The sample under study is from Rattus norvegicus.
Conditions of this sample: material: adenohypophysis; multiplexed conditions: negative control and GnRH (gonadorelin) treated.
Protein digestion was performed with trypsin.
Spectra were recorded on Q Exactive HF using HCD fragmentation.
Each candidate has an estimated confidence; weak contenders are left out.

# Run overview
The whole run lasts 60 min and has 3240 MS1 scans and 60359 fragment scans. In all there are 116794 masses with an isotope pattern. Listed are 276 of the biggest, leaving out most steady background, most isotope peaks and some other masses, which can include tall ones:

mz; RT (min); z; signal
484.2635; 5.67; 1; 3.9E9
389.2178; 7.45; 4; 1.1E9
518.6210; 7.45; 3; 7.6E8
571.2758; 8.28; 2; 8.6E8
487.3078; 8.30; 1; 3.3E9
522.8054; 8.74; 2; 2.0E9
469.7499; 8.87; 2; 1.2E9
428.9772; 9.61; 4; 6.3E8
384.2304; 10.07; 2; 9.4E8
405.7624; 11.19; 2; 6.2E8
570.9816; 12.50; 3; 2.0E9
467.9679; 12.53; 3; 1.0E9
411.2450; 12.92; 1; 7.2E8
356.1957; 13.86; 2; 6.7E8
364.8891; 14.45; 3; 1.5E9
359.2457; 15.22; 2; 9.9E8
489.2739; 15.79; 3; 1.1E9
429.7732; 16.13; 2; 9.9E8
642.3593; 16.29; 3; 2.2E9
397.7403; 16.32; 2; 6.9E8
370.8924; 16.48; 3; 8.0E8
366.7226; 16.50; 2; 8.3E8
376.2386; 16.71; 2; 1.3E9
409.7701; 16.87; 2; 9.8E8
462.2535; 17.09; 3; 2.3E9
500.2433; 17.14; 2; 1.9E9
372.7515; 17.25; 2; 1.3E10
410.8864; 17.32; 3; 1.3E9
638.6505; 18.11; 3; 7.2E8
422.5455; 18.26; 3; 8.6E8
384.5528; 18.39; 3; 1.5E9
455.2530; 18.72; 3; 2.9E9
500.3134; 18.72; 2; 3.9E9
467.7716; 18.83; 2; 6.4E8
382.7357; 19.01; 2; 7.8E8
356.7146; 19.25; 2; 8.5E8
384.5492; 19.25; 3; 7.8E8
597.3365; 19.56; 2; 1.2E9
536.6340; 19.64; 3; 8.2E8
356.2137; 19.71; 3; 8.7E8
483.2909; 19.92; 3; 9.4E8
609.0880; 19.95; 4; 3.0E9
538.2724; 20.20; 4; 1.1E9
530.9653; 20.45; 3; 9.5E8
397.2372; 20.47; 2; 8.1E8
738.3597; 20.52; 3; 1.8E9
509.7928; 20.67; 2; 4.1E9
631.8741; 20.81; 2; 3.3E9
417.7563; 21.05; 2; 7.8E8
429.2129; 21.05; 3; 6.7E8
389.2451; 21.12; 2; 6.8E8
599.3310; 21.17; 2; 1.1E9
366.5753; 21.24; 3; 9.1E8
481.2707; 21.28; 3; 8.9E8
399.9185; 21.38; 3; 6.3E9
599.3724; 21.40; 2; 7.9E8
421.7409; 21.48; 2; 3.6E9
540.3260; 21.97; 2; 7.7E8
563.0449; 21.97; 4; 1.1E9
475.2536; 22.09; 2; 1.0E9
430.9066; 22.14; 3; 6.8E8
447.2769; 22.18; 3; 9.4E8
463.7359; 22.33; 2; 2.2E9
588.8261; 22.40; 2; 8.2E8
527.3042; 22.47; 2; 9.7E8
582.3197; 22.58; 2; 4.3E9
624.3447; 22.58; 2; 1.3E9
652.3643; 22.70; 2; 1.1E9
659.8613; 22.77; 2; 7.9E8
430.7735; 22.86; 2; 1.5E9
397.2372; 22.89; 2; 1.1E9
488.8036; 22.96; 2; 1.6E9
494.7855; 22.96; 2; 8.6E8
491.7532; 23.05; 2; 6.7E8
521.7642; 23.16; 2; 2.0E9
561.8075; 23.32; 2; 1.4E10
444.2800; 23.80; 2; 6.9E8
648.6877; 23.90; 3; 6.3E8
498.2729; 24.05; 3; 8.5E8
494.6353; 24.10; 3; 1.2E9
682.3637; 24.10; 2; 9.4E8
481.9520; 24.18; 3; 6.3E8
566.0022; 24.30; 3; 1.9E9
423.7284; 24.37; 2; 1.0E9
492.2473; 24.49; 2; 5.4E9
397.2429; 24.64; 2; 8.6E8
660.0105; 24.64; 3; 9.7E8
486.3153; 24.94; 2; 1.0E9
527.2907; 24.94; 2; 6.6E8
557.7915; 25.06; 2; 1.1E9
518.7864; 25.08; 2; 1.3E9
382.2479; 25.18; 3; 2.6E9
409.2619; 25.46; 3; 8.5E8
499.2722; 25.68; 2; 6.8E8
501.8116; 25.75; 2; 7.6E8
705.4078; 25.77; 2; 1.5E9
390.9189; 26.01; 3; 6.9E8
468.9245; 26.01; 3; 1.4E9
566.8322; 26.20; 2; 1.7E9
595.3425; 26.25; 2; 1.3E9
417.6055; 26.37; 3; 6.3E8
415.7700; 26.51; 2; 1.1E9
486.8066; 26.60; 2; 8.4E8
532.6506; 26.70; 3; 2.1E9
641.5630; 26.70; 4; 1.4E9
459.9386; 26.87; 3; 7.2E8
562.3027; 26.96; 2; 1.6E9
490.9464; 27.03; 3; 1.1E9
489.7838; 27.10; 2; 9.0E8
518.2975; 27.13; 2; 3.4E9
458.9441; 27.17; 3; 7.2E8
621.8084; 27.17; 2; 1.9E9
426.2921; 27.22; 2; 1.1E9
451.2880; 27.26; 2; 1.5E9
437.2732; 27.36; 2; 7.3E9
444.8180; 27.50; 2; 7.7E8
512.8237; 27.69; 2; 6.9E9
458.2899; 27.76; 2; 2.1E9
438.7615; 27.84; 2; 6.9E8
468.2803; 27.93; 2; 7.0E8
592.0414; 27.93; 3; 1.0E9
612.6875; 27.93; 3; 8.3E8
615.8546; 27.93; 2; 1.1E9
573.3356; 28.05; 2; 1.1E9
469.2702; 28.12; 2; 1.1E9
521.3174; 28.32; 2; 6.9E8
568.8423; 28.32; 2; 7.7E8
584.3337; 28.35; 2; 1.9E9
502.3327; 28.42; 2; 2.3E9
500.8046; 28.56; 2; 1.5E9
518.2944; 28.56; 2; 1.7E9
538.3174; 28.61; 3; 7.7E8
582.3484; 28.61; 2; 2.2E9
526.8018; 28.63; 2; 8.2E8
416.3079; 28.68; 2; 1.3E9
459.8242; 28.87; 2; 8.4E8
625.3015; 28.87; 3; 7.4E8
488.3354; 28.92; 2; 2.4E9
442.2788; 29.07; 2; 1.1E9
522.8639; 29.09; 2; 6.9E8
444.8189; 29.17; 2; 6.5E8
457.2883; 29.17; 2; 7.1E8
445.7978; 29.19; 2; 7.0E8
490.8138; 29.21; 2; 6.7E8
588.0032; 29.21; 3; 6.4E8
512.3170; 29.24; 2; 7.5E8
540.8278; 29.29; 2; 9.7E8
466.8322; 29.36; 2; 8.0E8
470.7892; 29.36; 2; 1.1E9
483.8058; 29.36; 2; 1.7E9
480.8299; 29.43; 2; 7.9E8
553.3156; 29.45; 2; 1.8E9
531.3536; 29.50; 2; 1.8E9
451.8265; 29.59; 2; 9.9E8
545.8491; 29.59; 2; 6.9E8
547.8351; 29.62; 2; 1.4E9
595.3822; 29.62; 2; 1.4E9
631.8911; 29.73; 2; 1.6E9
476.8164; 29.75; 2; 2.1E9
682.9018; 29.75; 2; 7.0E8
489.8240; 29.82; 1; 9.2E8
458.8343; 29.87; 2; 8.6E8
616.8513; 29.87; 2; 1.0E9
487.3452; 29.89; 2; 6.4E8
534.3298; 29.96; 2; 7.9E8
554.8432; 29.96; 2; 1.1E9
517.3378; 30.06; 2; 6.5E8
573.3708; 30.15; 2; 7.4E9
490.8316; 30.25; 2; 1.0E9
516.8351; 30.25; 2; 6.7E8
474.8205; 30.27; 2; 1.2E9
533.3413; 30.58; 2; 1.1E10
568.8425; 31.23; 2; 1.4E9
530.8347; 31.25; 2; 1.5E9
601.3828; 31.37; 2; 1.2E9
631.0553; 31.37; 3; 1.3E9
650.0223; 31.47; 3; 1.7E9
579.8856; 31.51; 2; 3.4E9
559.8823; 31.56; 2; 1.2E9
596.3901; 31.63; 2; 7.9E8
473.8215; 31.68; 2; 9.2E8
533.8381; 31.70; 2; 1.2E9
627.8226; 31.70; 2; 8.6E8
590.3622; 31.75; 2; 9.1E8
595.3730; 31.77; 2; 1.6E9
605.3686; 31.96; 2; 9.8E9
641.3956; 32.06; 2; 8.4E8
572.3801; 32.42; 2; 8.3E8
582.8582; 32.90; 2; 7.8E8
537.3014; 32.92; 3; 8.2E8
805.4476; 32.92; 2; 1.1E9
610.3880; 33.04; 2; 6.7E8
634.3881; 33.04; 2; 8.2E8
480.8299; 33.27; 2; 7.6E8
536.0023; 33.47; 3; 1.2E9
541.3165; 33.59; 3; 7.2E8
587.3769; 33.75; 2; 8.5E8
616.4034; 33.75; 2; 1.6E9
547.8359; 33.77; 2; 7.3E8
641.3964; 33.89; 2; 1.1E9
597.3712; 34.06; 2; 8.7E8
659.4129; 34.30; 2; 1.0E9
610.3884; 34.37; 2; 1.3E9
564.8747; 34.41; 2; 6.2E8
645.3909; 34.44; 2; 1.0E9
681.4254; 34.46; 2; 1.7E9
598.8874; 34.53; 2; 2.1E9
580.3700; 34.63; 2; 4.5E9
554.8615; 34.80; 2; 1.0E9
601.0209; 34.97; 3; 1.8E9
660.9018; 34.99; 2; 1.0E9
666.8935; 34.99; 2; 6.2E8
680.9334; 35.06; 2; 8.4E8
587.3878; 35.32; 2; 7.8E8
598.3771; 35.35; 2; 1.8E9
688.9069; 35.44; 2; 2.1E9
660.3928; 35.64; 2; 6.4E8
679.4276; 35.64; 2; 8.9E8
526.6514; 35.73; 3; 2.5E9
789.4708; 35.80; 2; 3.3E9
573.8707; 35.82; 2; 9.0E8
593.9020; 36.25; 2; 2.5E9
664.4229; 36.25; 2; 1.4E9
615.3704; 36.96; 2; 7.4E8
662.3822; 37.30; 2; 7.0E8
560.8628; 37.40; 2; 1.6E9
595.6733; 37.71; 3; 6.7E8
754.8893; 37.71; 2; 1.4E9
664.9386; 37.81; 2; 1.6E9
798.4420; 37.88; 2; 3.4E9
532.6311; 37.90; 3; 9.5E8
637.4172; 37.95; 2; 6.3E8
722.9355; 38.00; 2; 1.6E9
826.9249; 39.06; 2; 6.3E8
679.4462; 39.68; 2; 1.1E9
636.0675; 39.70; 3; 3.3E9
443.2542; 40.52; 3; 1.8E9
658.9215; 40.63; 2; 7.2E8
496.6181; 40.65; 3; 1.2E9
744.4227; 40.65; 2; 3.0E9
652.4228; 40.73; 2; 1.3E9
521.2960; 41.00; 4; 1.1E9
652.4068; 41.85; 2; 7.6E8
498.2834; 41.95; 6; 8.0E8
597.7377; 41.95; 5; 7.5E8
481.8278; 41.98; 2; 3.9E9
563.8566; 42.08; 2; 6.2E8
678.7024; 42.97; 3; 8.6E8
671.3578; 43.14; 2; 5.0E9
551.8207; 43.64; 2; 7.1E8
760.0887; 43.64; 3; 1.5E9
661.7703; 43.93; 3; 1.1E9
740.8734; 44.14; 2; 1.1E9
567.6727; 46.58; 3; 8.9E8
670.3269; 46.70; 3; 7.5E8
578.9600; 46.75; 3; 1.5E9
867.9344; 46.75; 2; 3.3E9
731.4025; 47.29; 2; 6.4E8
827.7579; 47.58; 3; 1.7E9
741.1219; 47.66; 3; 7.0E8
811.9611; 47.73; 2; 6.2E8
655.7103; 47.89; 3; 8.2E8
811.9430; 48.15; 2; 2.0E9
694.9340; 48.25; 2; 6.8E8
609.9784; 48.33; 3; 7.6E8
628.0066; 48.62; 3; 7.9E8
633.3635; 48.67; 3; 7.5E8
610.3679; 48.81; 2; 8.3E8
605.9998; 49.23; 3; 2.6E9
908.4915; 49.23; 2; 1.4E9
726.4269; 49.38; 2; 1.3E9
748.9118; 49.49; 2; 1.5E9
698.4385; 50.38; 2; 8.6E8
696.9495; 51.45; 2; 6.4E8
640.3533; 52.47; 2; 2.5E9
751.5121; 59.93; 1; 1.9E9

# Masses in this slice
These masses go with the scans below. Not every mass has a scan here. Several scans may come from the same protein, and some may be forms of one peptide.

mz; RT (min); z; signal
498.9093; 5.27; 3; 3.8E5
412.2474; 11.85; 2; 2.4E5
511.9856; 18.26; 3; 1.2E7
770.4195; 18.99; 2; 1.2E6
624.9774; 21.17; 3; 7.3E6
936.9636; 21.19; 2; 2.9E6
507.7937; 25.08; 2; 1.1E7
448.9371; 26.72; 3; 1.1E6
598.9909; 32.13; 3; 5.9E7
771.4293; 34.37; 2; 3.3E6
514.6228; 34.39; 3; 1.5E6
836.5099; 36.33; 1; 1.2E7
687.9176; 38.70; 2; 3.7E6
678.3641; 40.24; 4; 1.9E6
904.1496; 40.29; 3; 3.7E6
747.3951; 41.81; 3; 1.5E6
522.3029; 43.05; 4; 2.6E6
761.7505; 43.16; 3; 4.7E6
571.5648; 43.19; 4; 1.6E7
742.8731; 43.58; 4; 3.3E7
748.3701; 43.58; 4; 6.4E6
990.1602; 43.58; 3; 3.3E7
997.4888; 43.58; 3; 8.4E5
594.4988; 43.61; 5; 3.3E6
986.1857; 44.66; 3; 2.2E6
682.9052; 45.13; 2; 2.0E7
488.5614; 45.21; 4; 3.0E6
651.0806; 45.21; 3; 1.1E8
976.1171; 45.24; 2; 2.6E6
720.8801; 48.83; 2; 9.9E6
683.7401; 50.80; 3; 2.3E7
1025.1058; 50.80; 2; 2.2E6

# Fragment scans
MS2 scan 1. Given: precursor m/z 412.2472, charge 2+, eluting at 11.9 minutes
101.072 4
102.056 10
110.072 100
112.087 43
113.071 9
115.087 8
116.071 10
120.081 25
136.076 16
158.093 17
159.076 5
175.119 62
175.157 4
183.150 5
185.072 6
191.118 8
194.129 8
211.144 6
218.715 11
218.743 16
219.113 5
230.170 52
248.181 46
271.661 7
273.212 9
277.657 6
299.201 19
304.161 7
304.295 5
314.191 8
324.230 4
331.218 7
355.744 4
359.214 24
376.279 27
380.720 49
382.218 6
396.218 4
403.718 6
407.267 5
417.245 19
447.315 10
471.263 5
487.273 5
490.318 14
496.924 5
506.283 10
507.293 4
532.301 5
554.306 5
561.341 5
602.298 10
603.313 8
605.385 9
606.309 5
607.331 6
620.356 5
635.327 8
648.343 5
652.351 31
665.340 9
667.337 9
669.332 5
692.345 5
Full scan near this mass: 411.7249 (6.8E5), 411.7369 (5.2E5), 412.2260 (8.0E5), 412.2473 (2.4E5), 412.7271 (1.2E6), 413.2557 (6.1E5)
Sequence: no reliable match

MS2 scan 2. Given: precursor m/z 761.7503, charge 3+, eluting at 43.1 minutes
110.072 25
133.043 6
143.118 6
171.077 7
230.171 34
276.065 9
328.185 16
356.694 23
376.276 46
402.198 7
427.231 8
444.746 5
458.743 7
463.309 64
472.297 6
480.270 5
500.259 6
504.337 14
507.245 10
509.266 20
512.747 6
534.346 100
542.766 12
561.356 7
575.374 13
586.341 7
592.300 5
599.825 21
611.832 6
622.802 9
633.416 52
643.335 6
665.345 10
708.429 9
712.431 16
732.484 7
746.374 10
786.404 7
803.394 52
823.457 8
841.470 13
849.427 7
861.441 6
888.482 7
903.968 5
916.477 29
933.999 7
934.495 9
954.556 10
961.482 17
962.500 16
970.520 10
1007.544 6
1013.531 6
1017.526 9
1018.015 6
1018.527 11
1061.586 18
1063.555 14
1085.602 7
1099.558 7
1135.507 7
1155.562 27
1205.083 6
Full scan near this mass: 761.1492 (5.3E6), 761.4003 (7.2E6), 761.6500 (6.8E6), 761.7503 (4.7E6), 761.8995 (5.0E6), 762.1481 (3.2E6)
Sequence: (+229.16)-VYNENLVHMIEHAQK(+229.16)
Assignment confidence: secure, 99%
Marked peaks: 110.072 (imm. H) | 230.171 (intact tag) | 376.276 (y1) | 504.337 (y2) | 575.374 (y3) | 599.825 (b8^2) | 611.832 (y8^2) | 665.345 (b9^2) | 712.431 (y4) | 786.404 (b11^2) | 823.457 (y5-H2O) | 841.470 (y5) | 849.427 (b5) | 954.556 (y6) | 962.500 (b6) | 1061.586 (b7) | 1085.602 (y7)

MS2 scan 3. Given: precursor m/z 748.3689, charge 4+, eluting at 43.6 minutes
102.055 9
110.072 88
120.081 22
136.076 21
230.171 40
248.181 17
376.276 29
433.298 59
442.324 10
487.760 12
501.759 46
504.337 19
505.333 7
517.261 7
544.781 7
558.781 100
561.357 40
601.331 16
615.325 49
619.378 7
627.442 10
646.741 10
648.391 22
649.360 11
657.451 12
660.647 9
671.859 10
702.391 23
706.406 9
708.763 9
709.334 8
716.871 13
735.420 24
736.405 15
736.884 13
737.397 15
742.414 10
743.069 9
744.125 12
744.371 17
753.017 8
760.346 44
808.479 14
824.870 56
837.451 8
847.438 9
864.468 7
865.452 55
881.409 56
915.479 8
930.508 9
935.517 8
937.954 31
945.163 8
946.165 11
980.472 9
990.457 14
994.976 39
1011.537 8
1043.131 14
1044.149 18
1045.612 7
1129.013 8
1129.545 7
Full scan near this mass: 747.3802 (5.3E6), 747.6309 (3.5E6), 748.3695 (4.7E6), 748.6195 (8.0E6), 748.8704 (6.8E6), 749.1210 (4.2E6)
Sequence: (+229.16)-EIETYHNLLEGGQEDFESSGAGK(+229.16) with a sodium ion in place of a proton (+21.982 Da); the site is not settled
Assignment confidence: probable, 90%
Marked peaks: 102.055 (imm. E) | 110.072 (imm. H) | 120.081 (imm. F) | 136.076 (imm. Y) | 230.171 (intact tag) | 376.276 (y1) | 433.298 (y2) | 501.759 (b6^2) | 504.337 (y3) | 558.781 (b7^2) | 561.357 (y4) | 601.331 (b3) | 615.325 (b8^2) | 648.391 (y5) | 671.859 (b9^2) | 702.391 (b4) | 709.334 (y18^3) | 735.420 (y6) | 760.346 (y13^2) | 824.870 (y14^2) | 847.438 (b5-H2O) | 864.468 (y7) | 865.452 (b5) | 881.409 (y15^2) | 937.954 (y16^2) | 990.457 (b15^2) | 994.976 (y17^2) | 1011.537 (y8)

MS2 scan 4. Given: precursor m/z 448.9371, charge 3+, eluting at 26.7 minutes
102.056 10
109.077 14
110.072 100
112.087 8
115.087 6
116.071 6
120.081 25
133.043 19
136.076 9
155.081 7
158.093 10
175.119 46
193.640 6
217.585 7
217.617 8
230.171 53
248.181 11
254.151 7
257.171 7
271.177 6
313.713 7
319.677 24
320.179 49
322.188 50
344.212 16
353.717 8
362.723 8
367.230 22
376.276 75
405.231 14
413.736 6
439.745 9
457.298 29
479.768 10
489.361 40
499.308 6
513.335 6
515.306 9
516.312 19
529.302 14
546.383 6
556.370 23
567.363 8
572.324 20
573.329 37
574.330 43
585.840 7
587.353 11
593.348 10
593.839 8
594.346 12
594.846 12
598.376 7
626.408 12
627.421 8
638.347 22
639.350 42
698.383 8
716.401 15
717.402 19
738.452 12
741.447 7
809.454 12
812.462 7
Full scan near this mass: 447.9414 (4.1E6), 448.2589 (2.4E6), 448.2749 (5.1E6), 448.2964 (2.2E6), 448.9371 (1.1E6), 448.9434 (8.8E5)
Sequence: (+229.16)-RFPQEAVLR
Assignment confidence: probable, 90%
Marked peaks: 102.056 (imm. E) | 112.087 (imm. R-NH3) | 120.081 (imm. F) | 158.093 (y1-NH3) | 175.119 (y1) | 193.640 (b1^2) | 230.171 (intact tag) | 271.177 (y2-NH3) | 479.768 (b6^2) | 516.312 (b2-NH3) | 529.302 (b7^2) | 585.840 (b8^2) | 587.353 (y5) | 698.383 (y6-NH3) | 812.462 (y7)

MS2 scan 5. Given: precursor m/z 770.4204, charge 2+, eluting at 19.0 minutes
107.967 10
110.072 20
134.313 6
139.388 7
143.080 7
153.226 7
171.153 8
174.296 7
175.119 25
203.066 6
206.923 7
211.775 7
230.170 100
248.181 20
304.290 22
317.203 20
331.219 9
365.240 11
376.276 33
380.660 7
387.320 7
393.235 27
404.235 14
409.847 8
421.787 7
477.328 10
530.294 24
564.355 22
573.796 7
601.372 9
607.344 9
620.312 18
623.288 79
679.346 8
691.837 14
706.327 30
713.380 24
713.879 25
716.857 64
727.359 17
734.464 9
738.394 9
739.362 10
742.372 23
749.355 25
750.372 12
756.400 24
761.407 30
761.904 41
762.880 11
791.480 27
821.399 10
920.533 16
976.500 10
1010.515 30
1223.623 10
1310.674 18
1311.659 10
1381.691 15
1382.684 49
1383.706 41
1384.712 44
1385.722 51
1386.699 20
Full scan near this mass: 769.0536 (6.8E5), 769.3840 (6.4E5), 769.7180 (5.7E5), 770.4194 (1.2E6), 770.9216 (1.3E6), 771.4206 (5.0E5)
Sequence: (+229.16)-SSSEEGGLSTK(+229.16)
Assignment confidence: secure, 99%
Marked peaks: 230.170 (intact tag) | 317.203 (b1) | 376.276 (y1) | 404.235 (b2) | 477.328 (y2) | 564.355 (y3) | 620.312 (b4) | 734.464 (y5) | 749.355 (b5) | 761.407 (p-H2O^2) | 761.904 (p-NH3^2) | 791.480 (y6) | 920.533 (y7) | 1223.623 (y10)

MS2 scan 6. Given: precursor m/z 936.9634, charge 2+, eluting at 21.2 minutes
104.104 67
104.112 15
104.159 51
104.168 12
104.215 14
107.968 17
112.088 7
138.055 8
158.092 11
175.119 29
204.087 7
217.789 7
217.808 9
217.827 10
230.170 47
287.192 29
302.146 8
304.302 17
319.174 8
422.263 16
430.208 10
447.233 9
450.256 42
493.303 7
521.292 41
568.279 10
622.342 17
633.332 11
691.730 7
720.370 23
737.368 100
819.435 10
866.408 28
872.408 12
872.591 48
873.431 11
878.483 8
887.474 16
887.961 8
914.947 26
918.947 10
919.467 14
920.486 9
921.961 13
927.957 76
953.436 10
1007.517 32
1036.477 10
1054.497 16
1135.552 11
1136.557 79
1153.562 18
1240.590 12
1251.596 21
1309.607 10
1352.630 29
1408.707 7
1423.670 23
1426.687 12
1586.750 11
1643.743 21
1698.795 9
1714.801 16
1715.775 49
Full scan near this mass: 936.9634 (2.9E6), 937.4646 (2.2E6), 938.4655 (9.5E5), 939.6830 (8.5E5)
Sequence: (+229.16)-GYATDESTVSSVQGSR
Assignment confidence: secure, 99%
Marked peaks: 112.088 (imm. R-NH3) | 158.092 (y1-NH3) | 175.119 (y1) | 230.170 (intact tag) | 287.192 (b1) | 302.146 (y3-NH3) | 319.174 (y3) | 422.263 (a2) | 430.208 (y4-NH3) | 447.233 (y4) | 450.256 (b2) | 493.303 (a3) | 521.292 (b3) | 622.342 (b4) | 633.332 (y6) | 720.370 (y7) | 737.368 (b5) | 819.435 (y8) | 866.408 (b6) | 920.486 (y9) | 927.957 (p-H2O^2) | 953.436 (b7) | 1007.517 (y10) | 1036.477 (b8-H2O) | 1054.497 (b8) | 1135.552 (b9-H2O) | 1136.557 (y11) | 1153.562 (b9) | 1240.590 (b10) | 1251.596 (y12) | 1309.607 (b11-H2O) | 1352.630 (y13) | 1423.670 (y14) | 1426.687 (b12) | 1586.750 (y15) | 1698.795 (b15)

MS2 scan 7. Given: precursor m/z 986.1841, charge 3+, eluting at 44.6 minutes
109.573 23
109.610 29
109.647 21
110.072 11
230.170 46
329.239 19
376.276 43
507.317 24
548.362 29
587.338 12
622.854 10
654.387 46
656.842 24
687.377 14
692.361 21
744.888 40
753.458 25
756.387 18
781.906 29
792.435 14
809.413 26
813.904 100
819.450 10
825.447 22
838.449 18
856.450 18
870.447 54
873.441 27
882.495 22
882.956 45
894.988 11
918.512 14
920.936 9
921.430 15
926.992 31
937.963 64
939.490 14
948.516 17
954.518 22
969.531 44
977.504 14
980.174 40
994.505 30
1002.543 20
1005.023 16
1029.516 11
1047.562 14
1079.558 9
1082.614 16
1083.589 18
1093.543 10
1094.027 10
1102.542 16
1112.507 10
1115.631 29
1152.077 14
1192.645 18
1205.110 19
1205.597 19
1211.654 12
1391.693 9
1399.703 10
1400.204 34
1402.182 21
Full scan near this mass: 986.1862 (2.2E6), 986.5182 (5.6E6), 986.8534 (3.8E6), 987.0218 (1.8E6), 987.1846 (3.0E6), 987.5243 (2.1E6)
Sequence: (+229.16)-VQYEEVAEK(+229.16)DDLMGVEDTAK(+229.16)
Assignment confidence: probable, 90%
Marked peaks: 230.170 (intact tag) | 329.239 (b1) | 376.276 (y1) | 548.362 (y3) | 792.435 (y5) | 825.447 (b10^2) | 882.956 (b11^2) | 939.490 (b12^2) | 948.516 (y7) | 977.504 (b6) | 980.174 (p-H2O^3) | 1005.023 (b13^2) | 1079.558 (y8) | 1192.645 (y9) | 1205.110 (b17^2)
Apparently also in the isolation window: (+229.16)-K(+229.16)QQNESAEDEQELSEVFMK(+229.16), 3+, precursor 986.18. Ions: 507.317 (y2) | 654.387 (y3) | 753.458 (y4) | 882.495 (y5) | 969.531 (y6) | 1082.614 (y7) | 1211.654 (y8)

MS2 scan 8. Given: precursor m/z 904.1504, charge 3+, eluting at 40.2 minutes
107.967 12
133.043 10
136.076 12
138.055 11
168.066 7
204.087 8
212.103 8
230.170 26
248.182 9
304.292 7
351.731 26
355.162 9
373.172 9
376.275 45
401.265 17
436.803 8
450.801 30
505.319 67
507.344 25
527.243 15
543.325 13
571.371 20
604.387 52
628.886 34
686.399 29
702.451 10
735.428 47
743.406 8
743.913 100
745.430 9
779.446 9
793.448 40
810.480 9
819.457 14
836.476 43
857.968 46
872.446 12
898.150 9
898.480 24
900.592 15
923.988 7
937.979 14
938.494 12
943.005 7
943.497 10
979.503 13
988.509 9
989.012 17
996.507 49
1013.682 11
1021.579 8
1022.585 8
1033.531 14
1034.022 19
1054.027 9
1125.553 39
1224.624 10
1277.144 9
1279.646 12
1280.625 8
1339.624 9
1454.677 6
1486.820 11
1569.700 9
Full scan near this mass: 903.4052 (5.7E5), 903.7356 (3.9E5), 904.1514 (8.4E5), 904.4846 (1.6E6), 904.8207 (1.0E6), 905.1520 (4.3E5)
Sequence: (+229.16)-K(+229.16)DVVIQDDDVEC(+57.02)TMVEK(+229.16)
Assignment confidence: secure, 99%
Marked peaks: 133.043 (imm. C(cam)) | 230.170 (intact tag) | 351.731 (b2^2) | 376.275 (y1) | 401.265 (b3^2) | 450.801 (b4^2) | 505.319 (y2) | 507.344 (b5^2) | 571.371 (b6^2) | 604.387 (y3) | 628.886 (b7^2) | 686.399 (b8^2) | 702.451 (b2) | 735.428 (y4) | 743.913 (b9^2) | 793.448 (b10^2) | 819.457 (y5-NH3) | 836.476 (y5) | 857.968 (b11^2) | 898.150 (p-H2O^3) | 898.480 (p-NH3^3) | 900.592 (b4) | 937.979 (b12^2) | 979.503 (b13-H2O^2) | 988.509 (b13^2) | 989.012 (b13^2 13C) | 996.507 (y6) | 1013.682 (b5) | 1054.027 (b14^2) | 1125.553 (y7) | 1224.624 (y8) | 1454.677 (y10) | 1486.820 (b9) | 1569.700 (y11)

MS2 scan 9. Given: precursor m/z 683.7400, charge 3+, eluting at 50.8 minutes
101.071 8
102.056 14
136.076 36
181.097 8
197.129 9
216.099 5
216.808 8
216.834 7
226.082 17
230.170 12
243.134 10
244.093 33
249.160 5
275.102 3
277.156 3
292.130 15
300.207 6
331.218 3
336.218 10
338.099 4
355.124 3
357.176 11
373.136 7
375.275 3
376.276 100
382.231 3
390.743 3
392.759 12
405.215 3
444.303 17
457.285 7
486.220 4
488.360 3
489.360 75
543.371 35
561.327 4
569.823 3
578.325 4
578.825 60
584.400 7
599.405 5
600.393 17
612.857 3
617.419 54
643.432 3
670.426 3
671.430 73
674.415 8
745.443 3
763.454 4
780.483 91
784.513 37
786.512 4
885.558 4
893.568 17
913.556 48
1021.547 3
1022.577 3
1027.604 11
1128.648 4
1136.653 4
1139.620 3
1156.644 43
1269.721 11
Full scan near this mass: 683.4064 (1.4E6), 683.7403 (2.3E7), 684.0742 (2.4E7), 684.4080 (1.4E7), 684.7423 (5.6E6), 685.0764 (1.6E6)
Sequence: (+229.16)-TIVQLENEIYQIK(+229.16)
Assignment confidence: secure, 99%
Marked peaks: 101.071 (imm. Q) | 102.056 (imm. E) | 136.076 (imm. Y) | 216.099 (EN-CO internal) | 226.082 (EN-H2O internal) | 230.170 (intact tag) | 243.134 (LE internal) | 244.093 (EN internal) | 249.160 (IY-CO internal) | 277.156 (IY internal) | 292.130 (YQ internal) | 331.218 (b1) | 355.124 (ENE-H2O internal) | 357.176 (LEN internal) | 373.136 (ENE internal) | 376.276 (y1) | 382.231 (y4-NH3^2) | 390.743 (y4^2) | 405.215 (IYQ internal) | 444.303 (b2) | 486.220 (LENE internal) | 489.360 (y2) | 543.371 (b3) | 599.405 (y3-H2O) | 600.393 (y3-NH3) | 617.419 (y3) | 643.432 (a4) | 671.430 (b4) | 763.454 (y4-NH3) | 780.483 (y4) | 784.513 (b5) | 885.558 (a6) | 893.568 (y5) | 913.556 (b6) | 1027.604 (b7) | 1128.648 (a8) | 1136.653 (y7) | 1139.620 (b8-NH3) | 1156.644 (b8) | 1269.721 (b9)

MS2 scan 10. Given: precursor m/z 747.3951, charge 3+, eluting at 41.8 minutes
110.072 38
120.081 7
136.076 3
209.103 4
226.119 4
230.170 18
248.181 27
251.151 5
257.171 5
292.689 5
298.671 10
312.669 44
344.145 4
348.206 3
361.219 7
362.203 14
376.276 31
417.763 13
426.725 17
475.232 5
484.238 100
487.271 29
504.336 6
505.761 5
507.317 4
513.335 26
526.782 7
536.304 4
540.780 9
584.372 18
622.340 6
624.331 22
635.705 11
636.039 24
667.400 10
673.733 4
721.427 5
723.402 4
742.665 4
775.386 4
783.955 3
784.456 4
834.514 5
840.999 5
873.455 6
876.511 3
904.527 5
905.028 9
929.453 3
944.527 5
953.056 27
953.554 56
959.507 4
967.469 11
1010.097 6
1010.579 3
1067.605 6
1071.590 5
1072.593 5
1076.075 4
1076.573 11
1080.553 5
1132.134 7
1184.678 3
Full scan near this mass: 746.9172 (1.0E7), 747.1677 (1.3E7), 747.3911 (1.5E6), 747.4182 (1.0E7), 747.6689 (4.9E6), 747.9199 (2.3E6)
Sequence: (+229.16)-EDLMGLAIGTHGSNIQQAR
Assignment confidence: probable, 90%
Marked peaks: 110.072 (imm. H) | 230.170 (intact tag) | 505.761 (y9^2) | 775.386 (b5) | 873.455 (y8) | 959.507 (b7) | 1072.593 (b8)

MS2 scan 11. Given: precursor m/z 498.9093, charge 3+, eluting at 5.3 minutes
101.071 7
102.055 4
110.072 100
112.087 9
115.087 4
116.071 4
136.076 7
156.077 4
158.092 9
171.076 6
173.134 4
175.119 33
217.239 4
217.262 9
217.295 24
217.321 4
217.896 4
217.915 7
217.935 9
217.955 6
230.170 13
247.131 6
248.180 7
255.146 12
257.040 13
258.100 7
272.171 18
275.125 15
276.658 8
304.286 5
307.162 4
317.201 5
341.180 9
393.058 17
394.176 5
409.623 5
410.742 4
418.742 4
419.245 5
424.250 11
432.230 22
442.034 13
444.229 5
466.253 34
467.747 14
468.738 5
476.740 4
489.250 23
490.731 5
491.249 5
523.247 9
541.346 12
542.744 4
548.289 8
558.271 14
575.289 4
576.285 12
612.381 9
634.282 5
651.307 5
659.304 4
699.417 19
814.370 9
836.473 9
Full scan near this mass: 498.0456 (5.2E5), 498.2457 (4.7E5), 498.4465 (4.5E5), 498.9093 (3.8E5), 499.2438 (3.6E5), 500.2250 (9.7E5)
Sequence: (+229.16)-GHQEYQSSSSR
Assignment confidence: favoured, 70%
Lower-ranked matches: none of these [outside chance, 30%]
Marked peaks: 101.071 (imm. Q) | 102.055 (imm. E) | 110.072 (imm. H) | 112.087 (imm. R-NH3) | 136.076 (imm. Y) | 158.092 (y1-NH3) | 175.119 (y1) | 230.170 (intact tag) | 276.658 (b3^2) | 341.180 (b4^2) | 424.250 (b2) | 523.247 (y5) | 634.282 (y6-NH3) | 651.307 (y6) | 814.370 (y7)

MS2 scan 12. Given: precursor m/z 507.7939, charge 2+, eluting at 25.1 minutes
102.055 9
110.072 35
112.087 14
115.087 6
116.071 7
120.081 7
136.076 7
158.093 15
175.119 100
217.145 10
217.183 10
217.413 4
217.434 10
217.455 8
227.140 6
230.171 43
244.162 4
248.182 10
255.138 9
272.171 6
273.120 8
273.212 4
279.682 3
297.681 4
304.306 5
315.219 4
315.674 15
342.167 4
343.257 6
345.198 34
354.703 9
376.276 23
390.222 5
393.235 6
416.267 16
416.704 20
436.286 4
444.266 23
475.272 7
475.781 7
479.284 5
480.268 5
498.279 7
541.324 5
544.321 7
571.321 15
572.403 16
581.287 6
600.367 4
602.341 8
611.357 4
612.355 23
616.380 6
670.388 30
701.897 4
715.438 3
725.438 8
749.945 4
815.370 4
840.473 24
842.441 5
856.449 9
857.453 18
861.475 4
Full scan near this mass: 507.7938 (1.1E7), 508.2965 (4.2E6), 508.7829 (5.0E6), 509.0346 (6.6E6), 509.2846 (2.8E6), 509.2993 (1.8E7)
Sequence: (+229.16)-DVPALDR
Assignment confidence: secure, 98%
Marked peaks: 112.087 (imm. R-NH3) | 158.093 (y1-NH3) | 175.119 (y1) | 230.171 (intact tag) | 273.120 (y2-NH3) | 345.198 (b1) | 416.267 (a2) | 444.266 (b2) | 541.324 (b3) | 571.321 (y5) | 612.355 (b4) | 670.388 (y6) | 725.438 (b5) | 840.473 (b6)

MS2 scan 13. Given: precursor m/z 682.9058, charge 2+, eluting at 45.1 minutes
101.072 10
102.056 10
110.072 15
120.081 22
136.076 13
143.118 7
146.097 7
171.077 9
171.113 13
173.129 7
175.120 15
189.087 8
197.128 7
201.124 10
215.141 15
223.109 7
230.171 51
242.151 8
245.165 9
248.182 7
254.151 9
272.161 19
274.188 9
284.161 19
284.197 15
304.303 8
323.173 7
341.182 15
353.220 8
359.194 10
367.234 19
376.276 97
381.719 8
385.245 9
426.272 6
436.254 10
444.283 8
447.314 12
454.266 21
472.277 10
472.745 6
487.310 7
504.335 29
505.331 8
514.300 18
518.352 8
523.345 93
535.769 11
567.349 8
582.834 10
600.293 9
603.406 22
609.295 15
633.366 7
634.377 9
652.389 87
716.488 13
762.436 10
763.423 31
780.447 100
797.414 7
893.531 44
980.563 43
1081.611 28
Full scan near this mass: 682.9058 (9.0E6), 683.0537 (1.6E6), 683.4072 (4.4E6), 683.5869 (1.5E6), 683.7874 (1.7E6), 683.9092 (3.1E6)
Sequence: LGITSLQEFK(+229.16)
Assignment confidence: secure, 99%
Marked peaks: 101.072 (imm. Q) | 102.056 (imm. E) | 120.081 (imm. F) | 143.118 (a2) | 171.077 (TS-H2O internal) | 171.113 (b2) | 173.129 (SL-CO internal) | 189.087 (TS internal) | 197.128 (IT-H2O internal) | 201.124 (SL internal) | 215.141 (IT internal) | 230.171 (intact tag) | 242.151 (LQ internal) | 254.151 (GIT-H2O internal) | 272.161 (GIT internal) | 284.197 (b3) | 359.194 (GITS internal) | 367.234 (b4-H2O) | 376.276 (y1) | 385.245 (b4) | 444.283 (a5) | 454.266 (b5-H2O) | 472.277 (b5) | 505.331 (y2-H2O) | 523.345 (y2) | 567.349 (b6-H2O) | 634.377 (y3-H2O) | 652.389 (y3) | 762.436 (y4-H2O) | 763.423 (y4-NH3) | 780.447 (y4) | 893.531 (y5) | 980.563 (y6) | 1081.611 (y7)

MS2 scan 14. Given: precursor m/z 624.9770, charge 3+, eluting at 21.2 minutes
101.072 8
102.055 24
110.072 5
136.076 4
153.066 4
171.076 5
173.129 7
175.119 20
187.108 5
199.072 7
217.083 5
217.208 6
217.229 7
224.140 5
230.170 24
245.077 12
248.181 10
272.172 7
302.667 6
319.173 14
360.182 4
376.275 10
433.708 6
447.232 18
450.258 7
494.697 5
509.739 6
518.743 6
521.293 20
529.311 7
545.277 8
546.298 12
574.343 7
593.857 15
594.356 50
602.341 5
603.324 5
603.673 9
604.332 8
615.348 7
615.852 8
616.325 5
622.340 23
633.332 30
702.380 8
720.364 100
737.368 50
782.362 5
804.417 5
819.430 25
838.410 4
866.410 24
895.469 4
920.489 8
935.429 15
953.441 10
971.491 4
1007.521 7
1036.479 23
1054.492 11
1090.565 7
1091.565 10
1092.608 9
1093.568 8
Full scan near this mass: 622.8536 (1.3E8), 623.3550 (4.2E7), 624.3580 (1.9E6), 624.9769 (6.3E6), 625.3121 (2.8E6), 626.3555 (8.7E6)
The same neutral mass as scan 6, at another charge and at about the same time. Recurring here: scan 6's y1, y3, y4, y6, y7, y8, y9 and y10.
Sequence: (+229.16)-GYATDESTVSSVQGSR
Assignment confidence: secure, 99%
Marked peaks: 101.072 (imm. Q) | 102.055 (imm. E) | 136.076 (imm. Y) | 175.119 (y1) | 187.108 (VS internal) | 199.072 (TD-H2O internal) | 217.083 (TD internal) | 230.170 (intact tag) | 245.077 (DE internal) | 319.173 (y3) | 447.232 (y4) | 450.258 (b2) | 521.293 (b3) | 546.298 (y5) | 604.332 (b4-H2O) | 622.340 (b4) | 633.332 (y6) | 720.364 (y7) | 737.368 (b5) | 819.430 (y8) | 838.410 (a6) | 866.410 (b6) | 920.489 (y9) | 935.429 (b7-H2O) | 953.441 (b7) | 1007.521 (y10) | 1036.479 (b8-H2O) | 1054.492 (b8)

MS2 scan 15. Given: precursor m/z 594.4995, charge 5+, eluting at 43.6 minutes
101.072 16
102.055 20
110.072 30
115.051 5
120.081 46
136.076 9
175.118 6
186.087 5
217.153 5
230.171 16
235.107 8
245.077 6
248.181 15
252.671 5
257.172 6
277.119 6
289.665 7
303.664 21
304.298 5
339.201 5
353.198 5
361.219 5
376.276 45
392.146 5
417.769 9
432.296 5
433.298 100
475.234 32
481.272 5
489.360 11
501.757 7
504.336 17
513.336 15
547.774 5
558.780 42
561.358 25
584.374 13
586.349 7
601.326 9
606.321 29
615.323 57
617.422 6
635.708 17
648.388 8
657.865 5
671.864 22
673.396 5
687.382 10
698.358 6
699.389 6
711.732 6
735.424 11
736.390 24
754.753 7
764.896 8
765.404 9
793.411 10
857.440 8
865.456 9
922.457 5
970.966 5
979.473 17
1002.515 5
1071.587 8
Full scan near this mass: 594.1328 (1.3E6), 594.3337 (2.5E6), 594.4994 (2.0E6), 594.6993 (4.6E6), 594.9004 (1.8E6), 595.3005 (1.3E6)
Compared with scan 3, this peptide measures about 21.99 Da lighter. Shared peaks include that scan's b8^2, b9^2, y1, y2, y3, y4, y5 and y6. Moved by the same mass, divided by the ion's charge: that scan's b15^2 to 979.473.
Sequence: (+229.16)-EIETYHNLLEGGQEDFESSGAGK(+229.16)
Assignment confidence: secure, 99%
Marked peaks: 101.072 (imm. Q) | 102.055 (imm. E) | 110.072 (imm. H) | 115.051 (GG internal) | 120.081 (imm. F) | 136.076 (imm. Y) | 186.087 (GQ internal) | 217.153 (y2^2) | 230.171 (intact tag) | 245.077 (ED internal) | 252.671 (y3^2) | 277.119 (FE internal) | 376.276 (y1) | 392.146 (EDF internal) | 433.298 (y2) | 501.757 (b6^2) | 504.336 (y3) | 558.780 (b7^2) | 561.358 (y4) | 606.321 (b8-H2O^2) | 615.323 (b8^2) | 648.388 (y5) | 671.864 (b9^2) | 735.424 (y6) | 736.390 (b10^2) | 764.896 (b11^2) | 765.404 (b11^2 13C) | 793.411 (b12^2) | 857.440 (b13^2) | 865.456 (b5) | 970.966 (b15-NH3^2) | 979.473 (b15^2) | 1002.515 (b6)

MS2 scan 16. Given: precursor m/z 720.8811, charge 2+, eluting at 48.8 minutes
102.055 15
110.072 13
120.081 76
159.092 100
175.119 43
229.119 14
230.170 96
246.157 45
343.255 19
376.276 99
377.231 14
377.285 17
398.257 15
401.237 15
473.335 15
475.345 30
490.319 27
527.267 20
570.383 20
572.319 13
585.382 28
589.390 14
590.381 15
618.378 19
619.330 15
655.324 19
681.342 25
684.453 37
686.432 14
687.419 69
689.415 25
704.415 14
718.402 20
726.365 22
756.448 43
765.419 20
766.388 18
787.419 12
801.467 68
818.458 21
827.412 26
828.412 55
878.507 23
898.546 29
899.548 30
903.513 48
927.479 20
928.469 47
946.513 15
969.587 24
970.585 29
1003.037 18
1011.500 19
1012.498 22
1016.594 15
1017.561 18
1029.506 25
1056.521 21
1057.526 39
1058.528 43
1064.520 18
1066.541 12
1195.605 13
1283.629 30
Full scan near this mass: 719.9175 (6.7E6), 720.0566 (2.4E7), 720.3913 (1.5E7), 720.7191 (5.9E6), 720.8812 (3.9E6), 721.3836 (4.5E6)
Sequence: (+229.16)-FSMGLLMGEAR
Assignment confidence: probable, 90%
Marked peaks: 102.055 (imm. E) | 120.081 (imm. F) | 175.119 (y1) | 230.170 (intact tag) | 246.157 (y2) | 765.419 (b5) | 878.507 (b6) | 1064.520 (y10) | 1195.605 (b9)

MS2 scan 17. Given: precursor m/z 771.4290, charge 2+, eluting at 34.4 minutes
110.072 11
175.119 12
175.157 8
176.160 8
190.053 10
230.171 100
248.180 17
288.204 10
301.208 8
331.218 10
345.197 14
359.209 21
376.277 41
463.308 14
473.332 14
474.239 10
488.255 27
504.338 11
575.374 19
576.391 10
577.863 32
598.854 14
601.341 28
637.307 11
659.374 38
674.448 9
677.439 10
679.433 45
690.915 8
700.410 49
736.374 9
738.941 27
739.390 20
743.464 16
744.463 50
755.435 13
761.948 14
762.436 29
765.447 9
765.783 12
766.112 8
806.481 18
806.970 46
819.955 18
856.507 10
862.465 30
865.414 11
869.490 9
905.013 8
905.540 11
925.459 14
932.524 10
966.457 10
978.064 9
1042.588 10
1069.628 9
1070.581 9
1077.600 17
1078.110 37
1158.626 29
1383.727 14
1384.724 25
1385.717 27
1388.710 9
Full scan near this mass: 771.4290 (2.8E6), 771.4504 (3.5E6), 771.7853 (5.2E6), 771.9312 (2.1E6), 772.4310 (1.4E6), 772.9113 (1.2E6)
Sequence: (+229.16)-DEYVETLSK(+229.16)
Assignment confidence: secure, 99%
Marked peaks: 230.171 (intact tag) | 345.197 (b1) | 376.277 (y1) | 463.308 (y2) | 474.239 (b2) | 576.391 (y3) | 637.307 (b3) | 677.439 (y4) | 736.374 (b4) | 806.481 (y5) | 865.414 (b5) | 966.457 (b6)

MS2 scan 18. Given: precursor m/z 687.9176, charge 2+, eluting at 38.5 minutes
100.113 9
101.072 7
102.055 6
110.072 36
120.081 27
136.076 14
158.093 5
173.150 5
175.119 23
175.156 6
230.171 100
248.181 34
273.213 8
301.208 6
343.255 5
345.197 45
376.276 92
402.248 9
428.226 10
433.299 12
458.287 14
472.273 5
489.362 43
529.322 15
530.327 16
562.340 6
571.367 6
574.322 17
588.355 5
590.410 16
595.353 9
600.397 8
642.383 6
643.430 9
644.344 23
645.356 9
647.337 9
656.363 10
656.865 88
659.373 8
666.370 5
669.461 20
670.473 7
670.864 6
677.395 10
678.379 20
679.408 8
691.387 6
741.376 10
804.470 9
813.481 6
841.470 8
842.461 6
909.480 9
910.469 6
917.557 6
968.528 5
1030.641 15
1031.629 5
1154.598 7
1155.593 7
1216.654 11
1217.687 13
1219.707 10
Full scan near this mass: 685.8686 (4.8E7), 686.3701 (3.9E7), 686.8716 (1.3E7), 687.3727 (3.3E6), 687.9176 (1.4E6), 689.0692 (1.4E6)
Sequence: unassigned

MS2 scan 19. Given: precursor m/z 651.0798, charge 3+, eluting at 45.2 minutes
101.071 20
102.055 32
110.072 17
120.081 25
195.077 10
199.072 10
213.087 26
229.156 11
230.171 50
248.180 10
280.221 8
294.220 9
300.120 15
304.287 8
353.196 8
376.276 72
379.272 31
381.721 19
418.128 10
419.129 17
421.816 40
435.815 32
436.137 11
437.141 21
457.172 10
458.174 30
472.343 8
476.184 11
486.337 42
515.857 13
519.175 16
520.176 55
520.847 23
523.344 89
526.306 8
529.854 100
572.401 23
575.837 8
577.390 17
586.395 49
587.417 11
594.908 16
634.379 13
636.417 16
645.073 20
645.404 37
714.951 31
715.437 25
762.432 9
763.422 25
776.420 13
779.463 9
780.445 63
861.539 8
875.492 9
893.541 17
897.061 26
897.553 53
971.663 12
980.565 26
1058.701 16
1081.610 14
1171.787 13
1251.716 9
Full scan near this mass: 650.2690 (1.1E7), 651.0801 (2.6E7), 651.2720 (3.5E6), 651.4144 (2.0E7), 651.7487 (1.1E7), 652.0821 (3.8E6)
Relative to scan 13, this peptide measures about 586.42 Da heavier. Shared peaks include that scan's y1, y2, y4, y5, y6 and y7. Shifted by that mass: that scan's b4 to 971.663 (b5 here), b5 to 1058.701 (b6 here).
Sequence: (+229.16)-K(+229.16)LGITSLQEFK(+229.16)
Assignment confidence: secure, 99%
Marked peaks: 101.071 (imm. Q) | 102.055 (imm. E) | 120.081 (imm. F) | 230.171 (intact tag) | 294.220 (b1^2) | 376.276 (y1) | 379.272 (b3^2) | 381.721 (y4-H2O^2) | 435.815 (b4^2) | 486.337 (b5^2) | 520.847 (b6-H2O^2) | 523.344 (y2) | 529.854 (b6^2) | 577.390 (b7-H2O^2) | 586.395 (b7^2) | 634.379 (y3-H2O) | 645.073 (p-H2O^3) | 645.404 (p-NH3^3) | 714.951 (b9^2) | 762.432 (y4-H2O) | 763.422 (y4-NH3) | 780.445 (y4) | 893.541 (y5) | 971.663 (b5) | 980.565 (y6) | 1058.701 (b6) | 1081.610 (y7) | 1171.787 (b7) | 1251.716 (y9)

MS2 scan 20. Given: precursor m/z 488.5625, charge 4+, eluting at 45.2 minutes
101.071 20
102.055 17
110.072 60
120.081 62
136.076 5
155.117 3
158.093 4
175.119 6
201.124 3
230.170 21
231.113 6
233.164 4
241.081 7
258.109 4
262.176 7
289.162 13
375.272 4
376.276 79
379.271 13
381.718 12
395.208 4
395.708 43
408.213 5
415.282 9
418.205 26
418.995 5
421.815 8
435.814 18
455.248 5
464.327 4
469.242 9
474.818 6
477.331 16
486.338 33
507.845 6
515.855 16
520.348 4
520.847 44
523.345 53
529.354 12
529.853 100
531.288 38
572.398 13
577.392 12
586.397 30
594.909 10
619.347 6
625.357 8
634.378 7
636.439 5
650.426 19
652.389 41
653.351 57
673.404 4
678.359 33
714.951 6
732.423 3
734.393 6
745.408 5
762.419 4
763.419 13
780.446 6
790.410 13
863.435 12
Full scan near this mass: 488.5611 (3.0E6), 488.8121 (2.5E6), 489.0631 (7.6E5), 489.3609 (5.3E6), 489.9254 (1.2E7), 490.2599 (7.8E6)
The same neutral mass as scan 19, in a different charge state and at about the same time. Recurring here: scan 19's b4^2, b5^2, b6^2, b7^2, b9^2, y1, y2 and y4.
Sequence: (+229.16)-K(+229.16)LGITSLQEFK(+229.16)
Assignment confidence: secure, 99%
Marked peaks: 101.071 (imm. Q) | 102.055 (imm. E) | 120.081 (imm. F) | 201.124 (SL internal) | 230.170 (intact tag) | 258.109 (QE internal) | 262.176 (y2^2) | 376.276 (y1) | 379.271 (b3^2) | 381.718 (y4-H2O^2) | 435.814 (b4^2) | 477.331 (b5-H2O^2) | 486.338 (b5^2) | 520.847 (b6-H2O^2) | 523.345 (y2) | 529.853 (b6^2) | 577.392 (b7-H2O^2) | 586.397 (b7^2) | 634.378 (y3-H2O) | 650.426 (b8^2) | 652.389 (y3) | 714.951 (b9^2) | 763.419 (y4-NH3) | 780.446 (y4)

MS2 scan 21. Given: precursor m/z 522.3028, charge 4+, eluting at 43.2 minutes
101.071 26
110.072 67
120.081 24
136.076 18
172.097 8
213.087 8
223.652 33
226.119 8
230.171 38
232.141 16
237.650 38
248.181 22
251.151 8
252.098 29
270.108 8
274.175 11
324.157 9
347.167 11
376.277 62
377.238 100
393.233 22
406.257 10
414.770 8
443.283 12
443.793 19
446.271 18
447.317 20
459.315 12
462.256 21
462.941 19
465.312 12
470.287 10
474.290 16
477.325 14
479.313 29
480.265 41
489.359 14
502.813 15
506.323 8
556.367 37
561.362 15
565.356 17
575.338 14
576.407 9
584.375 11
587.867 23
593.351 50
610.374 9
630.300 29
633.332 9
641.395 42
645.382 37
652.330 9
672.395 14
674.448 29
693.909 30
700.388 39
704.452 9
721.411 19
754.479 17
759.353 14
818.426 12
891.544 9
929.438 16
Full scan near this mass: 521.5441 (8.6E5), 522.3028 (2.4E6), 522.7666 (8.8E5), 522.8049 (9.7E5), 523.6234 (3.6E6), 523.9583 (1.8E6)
Sequence: (+229.16)-FPPEPN(+0.98)GILHIGHAK(+229.16)
Assignment confidence: secure, 98%
Marked peaks: 110.072 (imm. H) | 120.081 (imm. F) | 230.171 (intact tag) | 270.108 (PN(+0.98)G internal) | 324.157 (PPE internal) | 376.277 (y1) | 377.238 (b1) | 446.271 (y6^2) | 447.317 (y2) | 462.941 (y11^3) | 474.290 (b2) | 502.813 (y7^2) | 584.375 (y3) | 587.867 (y9^2) | 641.395 (y4) | 645.382 (y10^2) | 672.395 (a4) | 693.909 (y11^2) | 700.388 (b4) | 754.479 (y5) | 891.544 (y6)

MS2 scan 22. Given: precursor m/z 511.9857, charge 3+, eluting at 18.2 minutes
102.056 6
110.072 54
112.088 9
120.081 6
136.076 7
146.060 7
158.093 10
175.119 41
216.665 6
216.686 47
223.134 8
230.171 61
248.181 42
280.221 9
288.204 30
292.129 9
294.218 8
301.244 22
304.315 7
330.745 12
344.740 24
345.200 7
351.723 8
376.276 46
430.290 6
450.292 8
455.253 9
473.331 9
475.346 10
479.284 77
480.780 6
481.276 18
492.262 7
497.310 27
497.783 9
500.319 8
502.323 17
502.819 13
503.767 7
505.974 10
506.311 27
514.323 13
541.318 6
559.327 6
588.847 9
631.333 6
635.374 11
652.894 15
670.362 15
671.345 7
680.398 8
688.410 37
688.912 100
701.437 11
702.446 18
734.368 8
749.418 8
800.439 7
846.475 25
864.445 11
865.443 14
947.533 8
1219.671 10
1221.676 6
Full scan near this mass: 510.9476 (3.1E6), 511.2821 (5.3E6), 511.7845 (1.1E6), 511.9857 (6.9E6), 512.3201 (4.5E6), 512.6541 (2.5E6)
Sequence: (+229.16)-K(+229.16)TPNQMK(+229.16)
Assignment confidence: secure, 99%
Marked peaks: 230.171 (intact tag) | 294.218 (b1^2) | 344.740 (b2^2) | 376.276 (y1) | 450.292 (b4^2) | 505.974 (p-H2O^3) | 506.311 (p-NH3^3) | 514.323 (b5^2) | 635.374 (y3) | 749.418 (y4) | 846.475 (y5) | 947.533 (y6)

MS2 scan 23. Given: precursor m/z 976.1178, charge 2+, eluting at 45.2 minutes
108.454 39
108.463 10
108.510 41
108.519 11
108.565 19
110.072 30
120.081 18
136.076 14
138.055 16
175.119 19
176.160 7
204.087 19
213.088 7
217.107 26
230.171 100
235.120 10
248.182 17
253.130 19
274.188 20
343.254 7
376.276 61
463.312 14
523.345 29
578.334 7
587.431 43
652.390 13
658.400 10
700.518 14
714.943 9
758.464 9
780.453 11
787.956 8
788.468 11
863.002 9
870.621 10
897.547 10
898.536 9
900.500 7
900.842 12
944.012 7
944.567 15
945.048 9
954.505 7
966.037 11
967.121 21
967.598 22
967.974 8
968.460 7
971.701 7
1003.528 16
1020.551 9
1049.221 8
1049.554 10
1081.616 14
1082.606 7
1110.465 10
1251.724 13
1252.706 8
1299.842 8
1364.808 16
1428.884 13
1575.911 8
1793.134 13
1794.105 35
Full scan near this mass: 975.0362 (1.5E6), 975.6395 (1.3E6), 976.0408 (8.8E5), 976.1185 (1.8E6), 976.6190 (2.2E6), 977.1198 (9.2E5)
Same neutral mass as scan 20, in a different charge state and at about the same time. Recurring here: that scan's b9^2, y1, y2, y3 and y4.
Sequence: (+229.16)-K(+229.16)LGITSLQEFK(+229.16)
Assignment confidence: secure, 99%
Marked peaks: 120.081 (imm. F) | 230.171 (intact tag) | 376.276 (y1) | 523.345 (y2) | 587.431 (b1) | 652.390 (y3) | 700.518 (b2) | 714.943 (b9^2) | 780.453 (y4) | 788.468 (b10^2) | 870.621 (b4) | 967.121 (p-H2O^2) | 967.598 (p-NH3^2) | 1081.616 (y7) | 1251.724 (y9) | 1299.842 (b8) | 1364.808 (y10) | 1428.884 (b9)

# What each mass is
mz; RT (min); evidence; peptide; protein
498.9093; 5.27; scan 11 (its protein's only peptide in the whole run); (+229.16)-GHQEYQSSSSR (uncertain); Jcad, if the peptide is right (rests on one peptide)
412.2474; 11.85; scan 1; unknown; -
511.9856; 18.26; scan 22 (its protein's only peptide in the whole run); (+229.16)-K(+229.16)TPNQMK(+229.16); Srsf10 (rests on one peptide)
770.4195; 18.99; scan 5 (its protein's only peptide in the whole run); (+229.16)-SSSEEGGLSTK(+229.16); Nsrp1 (rests on one peptide)
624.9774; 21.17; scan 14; (+229.16)-GYATDESTVSSVQGSR; Fxr1
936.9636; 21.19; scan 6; (+229.16)-GYATDESTVSSVQGSR; Fxr1
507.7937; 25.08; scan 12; (+229.16)-DVPALDR; Vps52
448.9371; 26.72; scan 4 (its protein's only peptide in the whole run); (+229.16)-RFPQEAVLR; Tm7sf3 (rests on one peptide)
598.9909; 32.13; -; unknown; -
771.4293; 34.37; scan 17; (+229.16)-DEYVETLSK(+229.16); Vps52
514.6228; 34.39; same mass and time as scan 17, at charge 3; (+229.16)-DEYVETLSK(+229.16); Vps52
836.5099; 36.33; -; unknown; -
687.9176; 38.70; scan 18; unknown; -
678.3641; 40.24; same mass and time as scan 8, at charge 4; (+229.16)-K(+229.16)DVVIQDDDVEC(+57.02)TMVEK(+229.16); Prkca (or a close relative)
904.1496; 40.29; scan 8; (+229.16)-K(+229.16)DVVIQDDDVEC(+57.02)TMVEK(+229.16); Prkca (or a close relative)
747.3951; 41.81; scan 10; (+229.16)-EDLMGLAIGTHGSNIQQAR; Fxr1
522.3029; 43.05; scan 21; (+229.16)-FPPEPN(+0.98)GILHIGHAK(+229.16); Qars1
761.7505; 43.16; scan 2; (+229.16)-VYNENLVHMIEHAQK(+229.16); Bcas2
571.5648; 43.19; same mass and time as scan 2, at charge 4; (+229.16)-VYNENLVHMIEHAQK(+229.16); Bcas2
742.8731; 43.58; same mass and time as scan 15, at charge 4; (+229.16)-EIETYHNLLEGGQEDFESSGAGK(+229.16); KRT9 of Homo sapiens (or a close relative), a contaminant
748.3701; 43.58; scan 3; (+229.16)-EIETYHNLLEGGQEDFESSGAGK(+229.16) + a sodium ion in place of a proton (+21.982 Da) (site open); KRT9 of Homo sapiens (or a close relative), a contaminant
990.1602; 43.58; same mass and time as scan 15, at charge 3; (+229.16)-EIETYHNLLEGGQEDFESSGAGK(+229.16); KRT9 of Homo sapiens (or a close relative), a contaminant
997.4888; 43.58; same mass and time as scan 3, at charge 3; (+229.16)-EIETYHNLLEGGQEDFESSGAGK(+229.16) plus a sodium ion in place of a proton (+21.982 Da), site not determined; KRT9 of Homo sapiens (or a close relative), a contaminant
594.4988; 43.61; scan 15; (+229.16)-EIETYHNLLEGGQEDFESSGAGK(+229.16); KRT9 of Homo sapiens (or a close relative), a contaminant
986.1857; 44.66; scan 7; (+229.16)-VQYEEVAEK(+229.16)DDLMGVEDTAK(+229.16); Vps52
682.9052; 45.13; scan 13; LGITSLQEFK(+229.16); Tpd52
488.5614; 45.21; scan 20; (+229.16)-K(+229.16)LGITSLQEFK(+229.16); Tpd52
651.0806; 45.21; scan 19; (+229.16)-K(+229.16)LGITSLQEFK(+229.16); Tpd52
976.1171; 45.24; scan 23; (+229.16)-K(+229.16)LGITSLQEFK(+229.16); Tpd52
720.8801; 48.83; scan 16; (+229.16)-FSMGLLMGEAR; Qars1
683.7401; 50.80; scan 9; (+229.16)-TIVQLENEIYQIK(+229.16); Bcas2
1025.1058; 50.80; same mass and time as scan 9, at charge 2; (+229.16)-TIVQLENEIYQIK(+229.16); Bcas2

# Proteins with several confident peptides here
- Scans 2 and 9: 2 peptides of Pre-mRNA-splicing factor SPF27 (Bcas2, F7F5E6). These scans cover residues 137-151 and 198-210 of its 225 residues.
- Scans 6, 10 and 14: 2 peptides of RNA-binding protein FXR1 (Fxr1, Q5XI81). These scans cover residues 227-245 and 395-410 of its 568 residues.
- Scans 7, 12 and 17: 3 peptides of Vacuolar protein sorting-associated protein 52 homolog (Vps52, O55166). These scans cover residues 286-294, 310-329 and 461-467 of its 723 residues.
- Scans 13, 19, 20 and 23: 2 peptides of Tumor protein D52 (Tpd52, A0A8I6A6K8). These scans cover residues 70-80 of its 199 residues.
- Scans 16 and 21: 2 peptides of Glutamine--tRNA ligase (Qars1, Q66H61). These scans cover residues 144-154 and 268-282 of its 775 residues.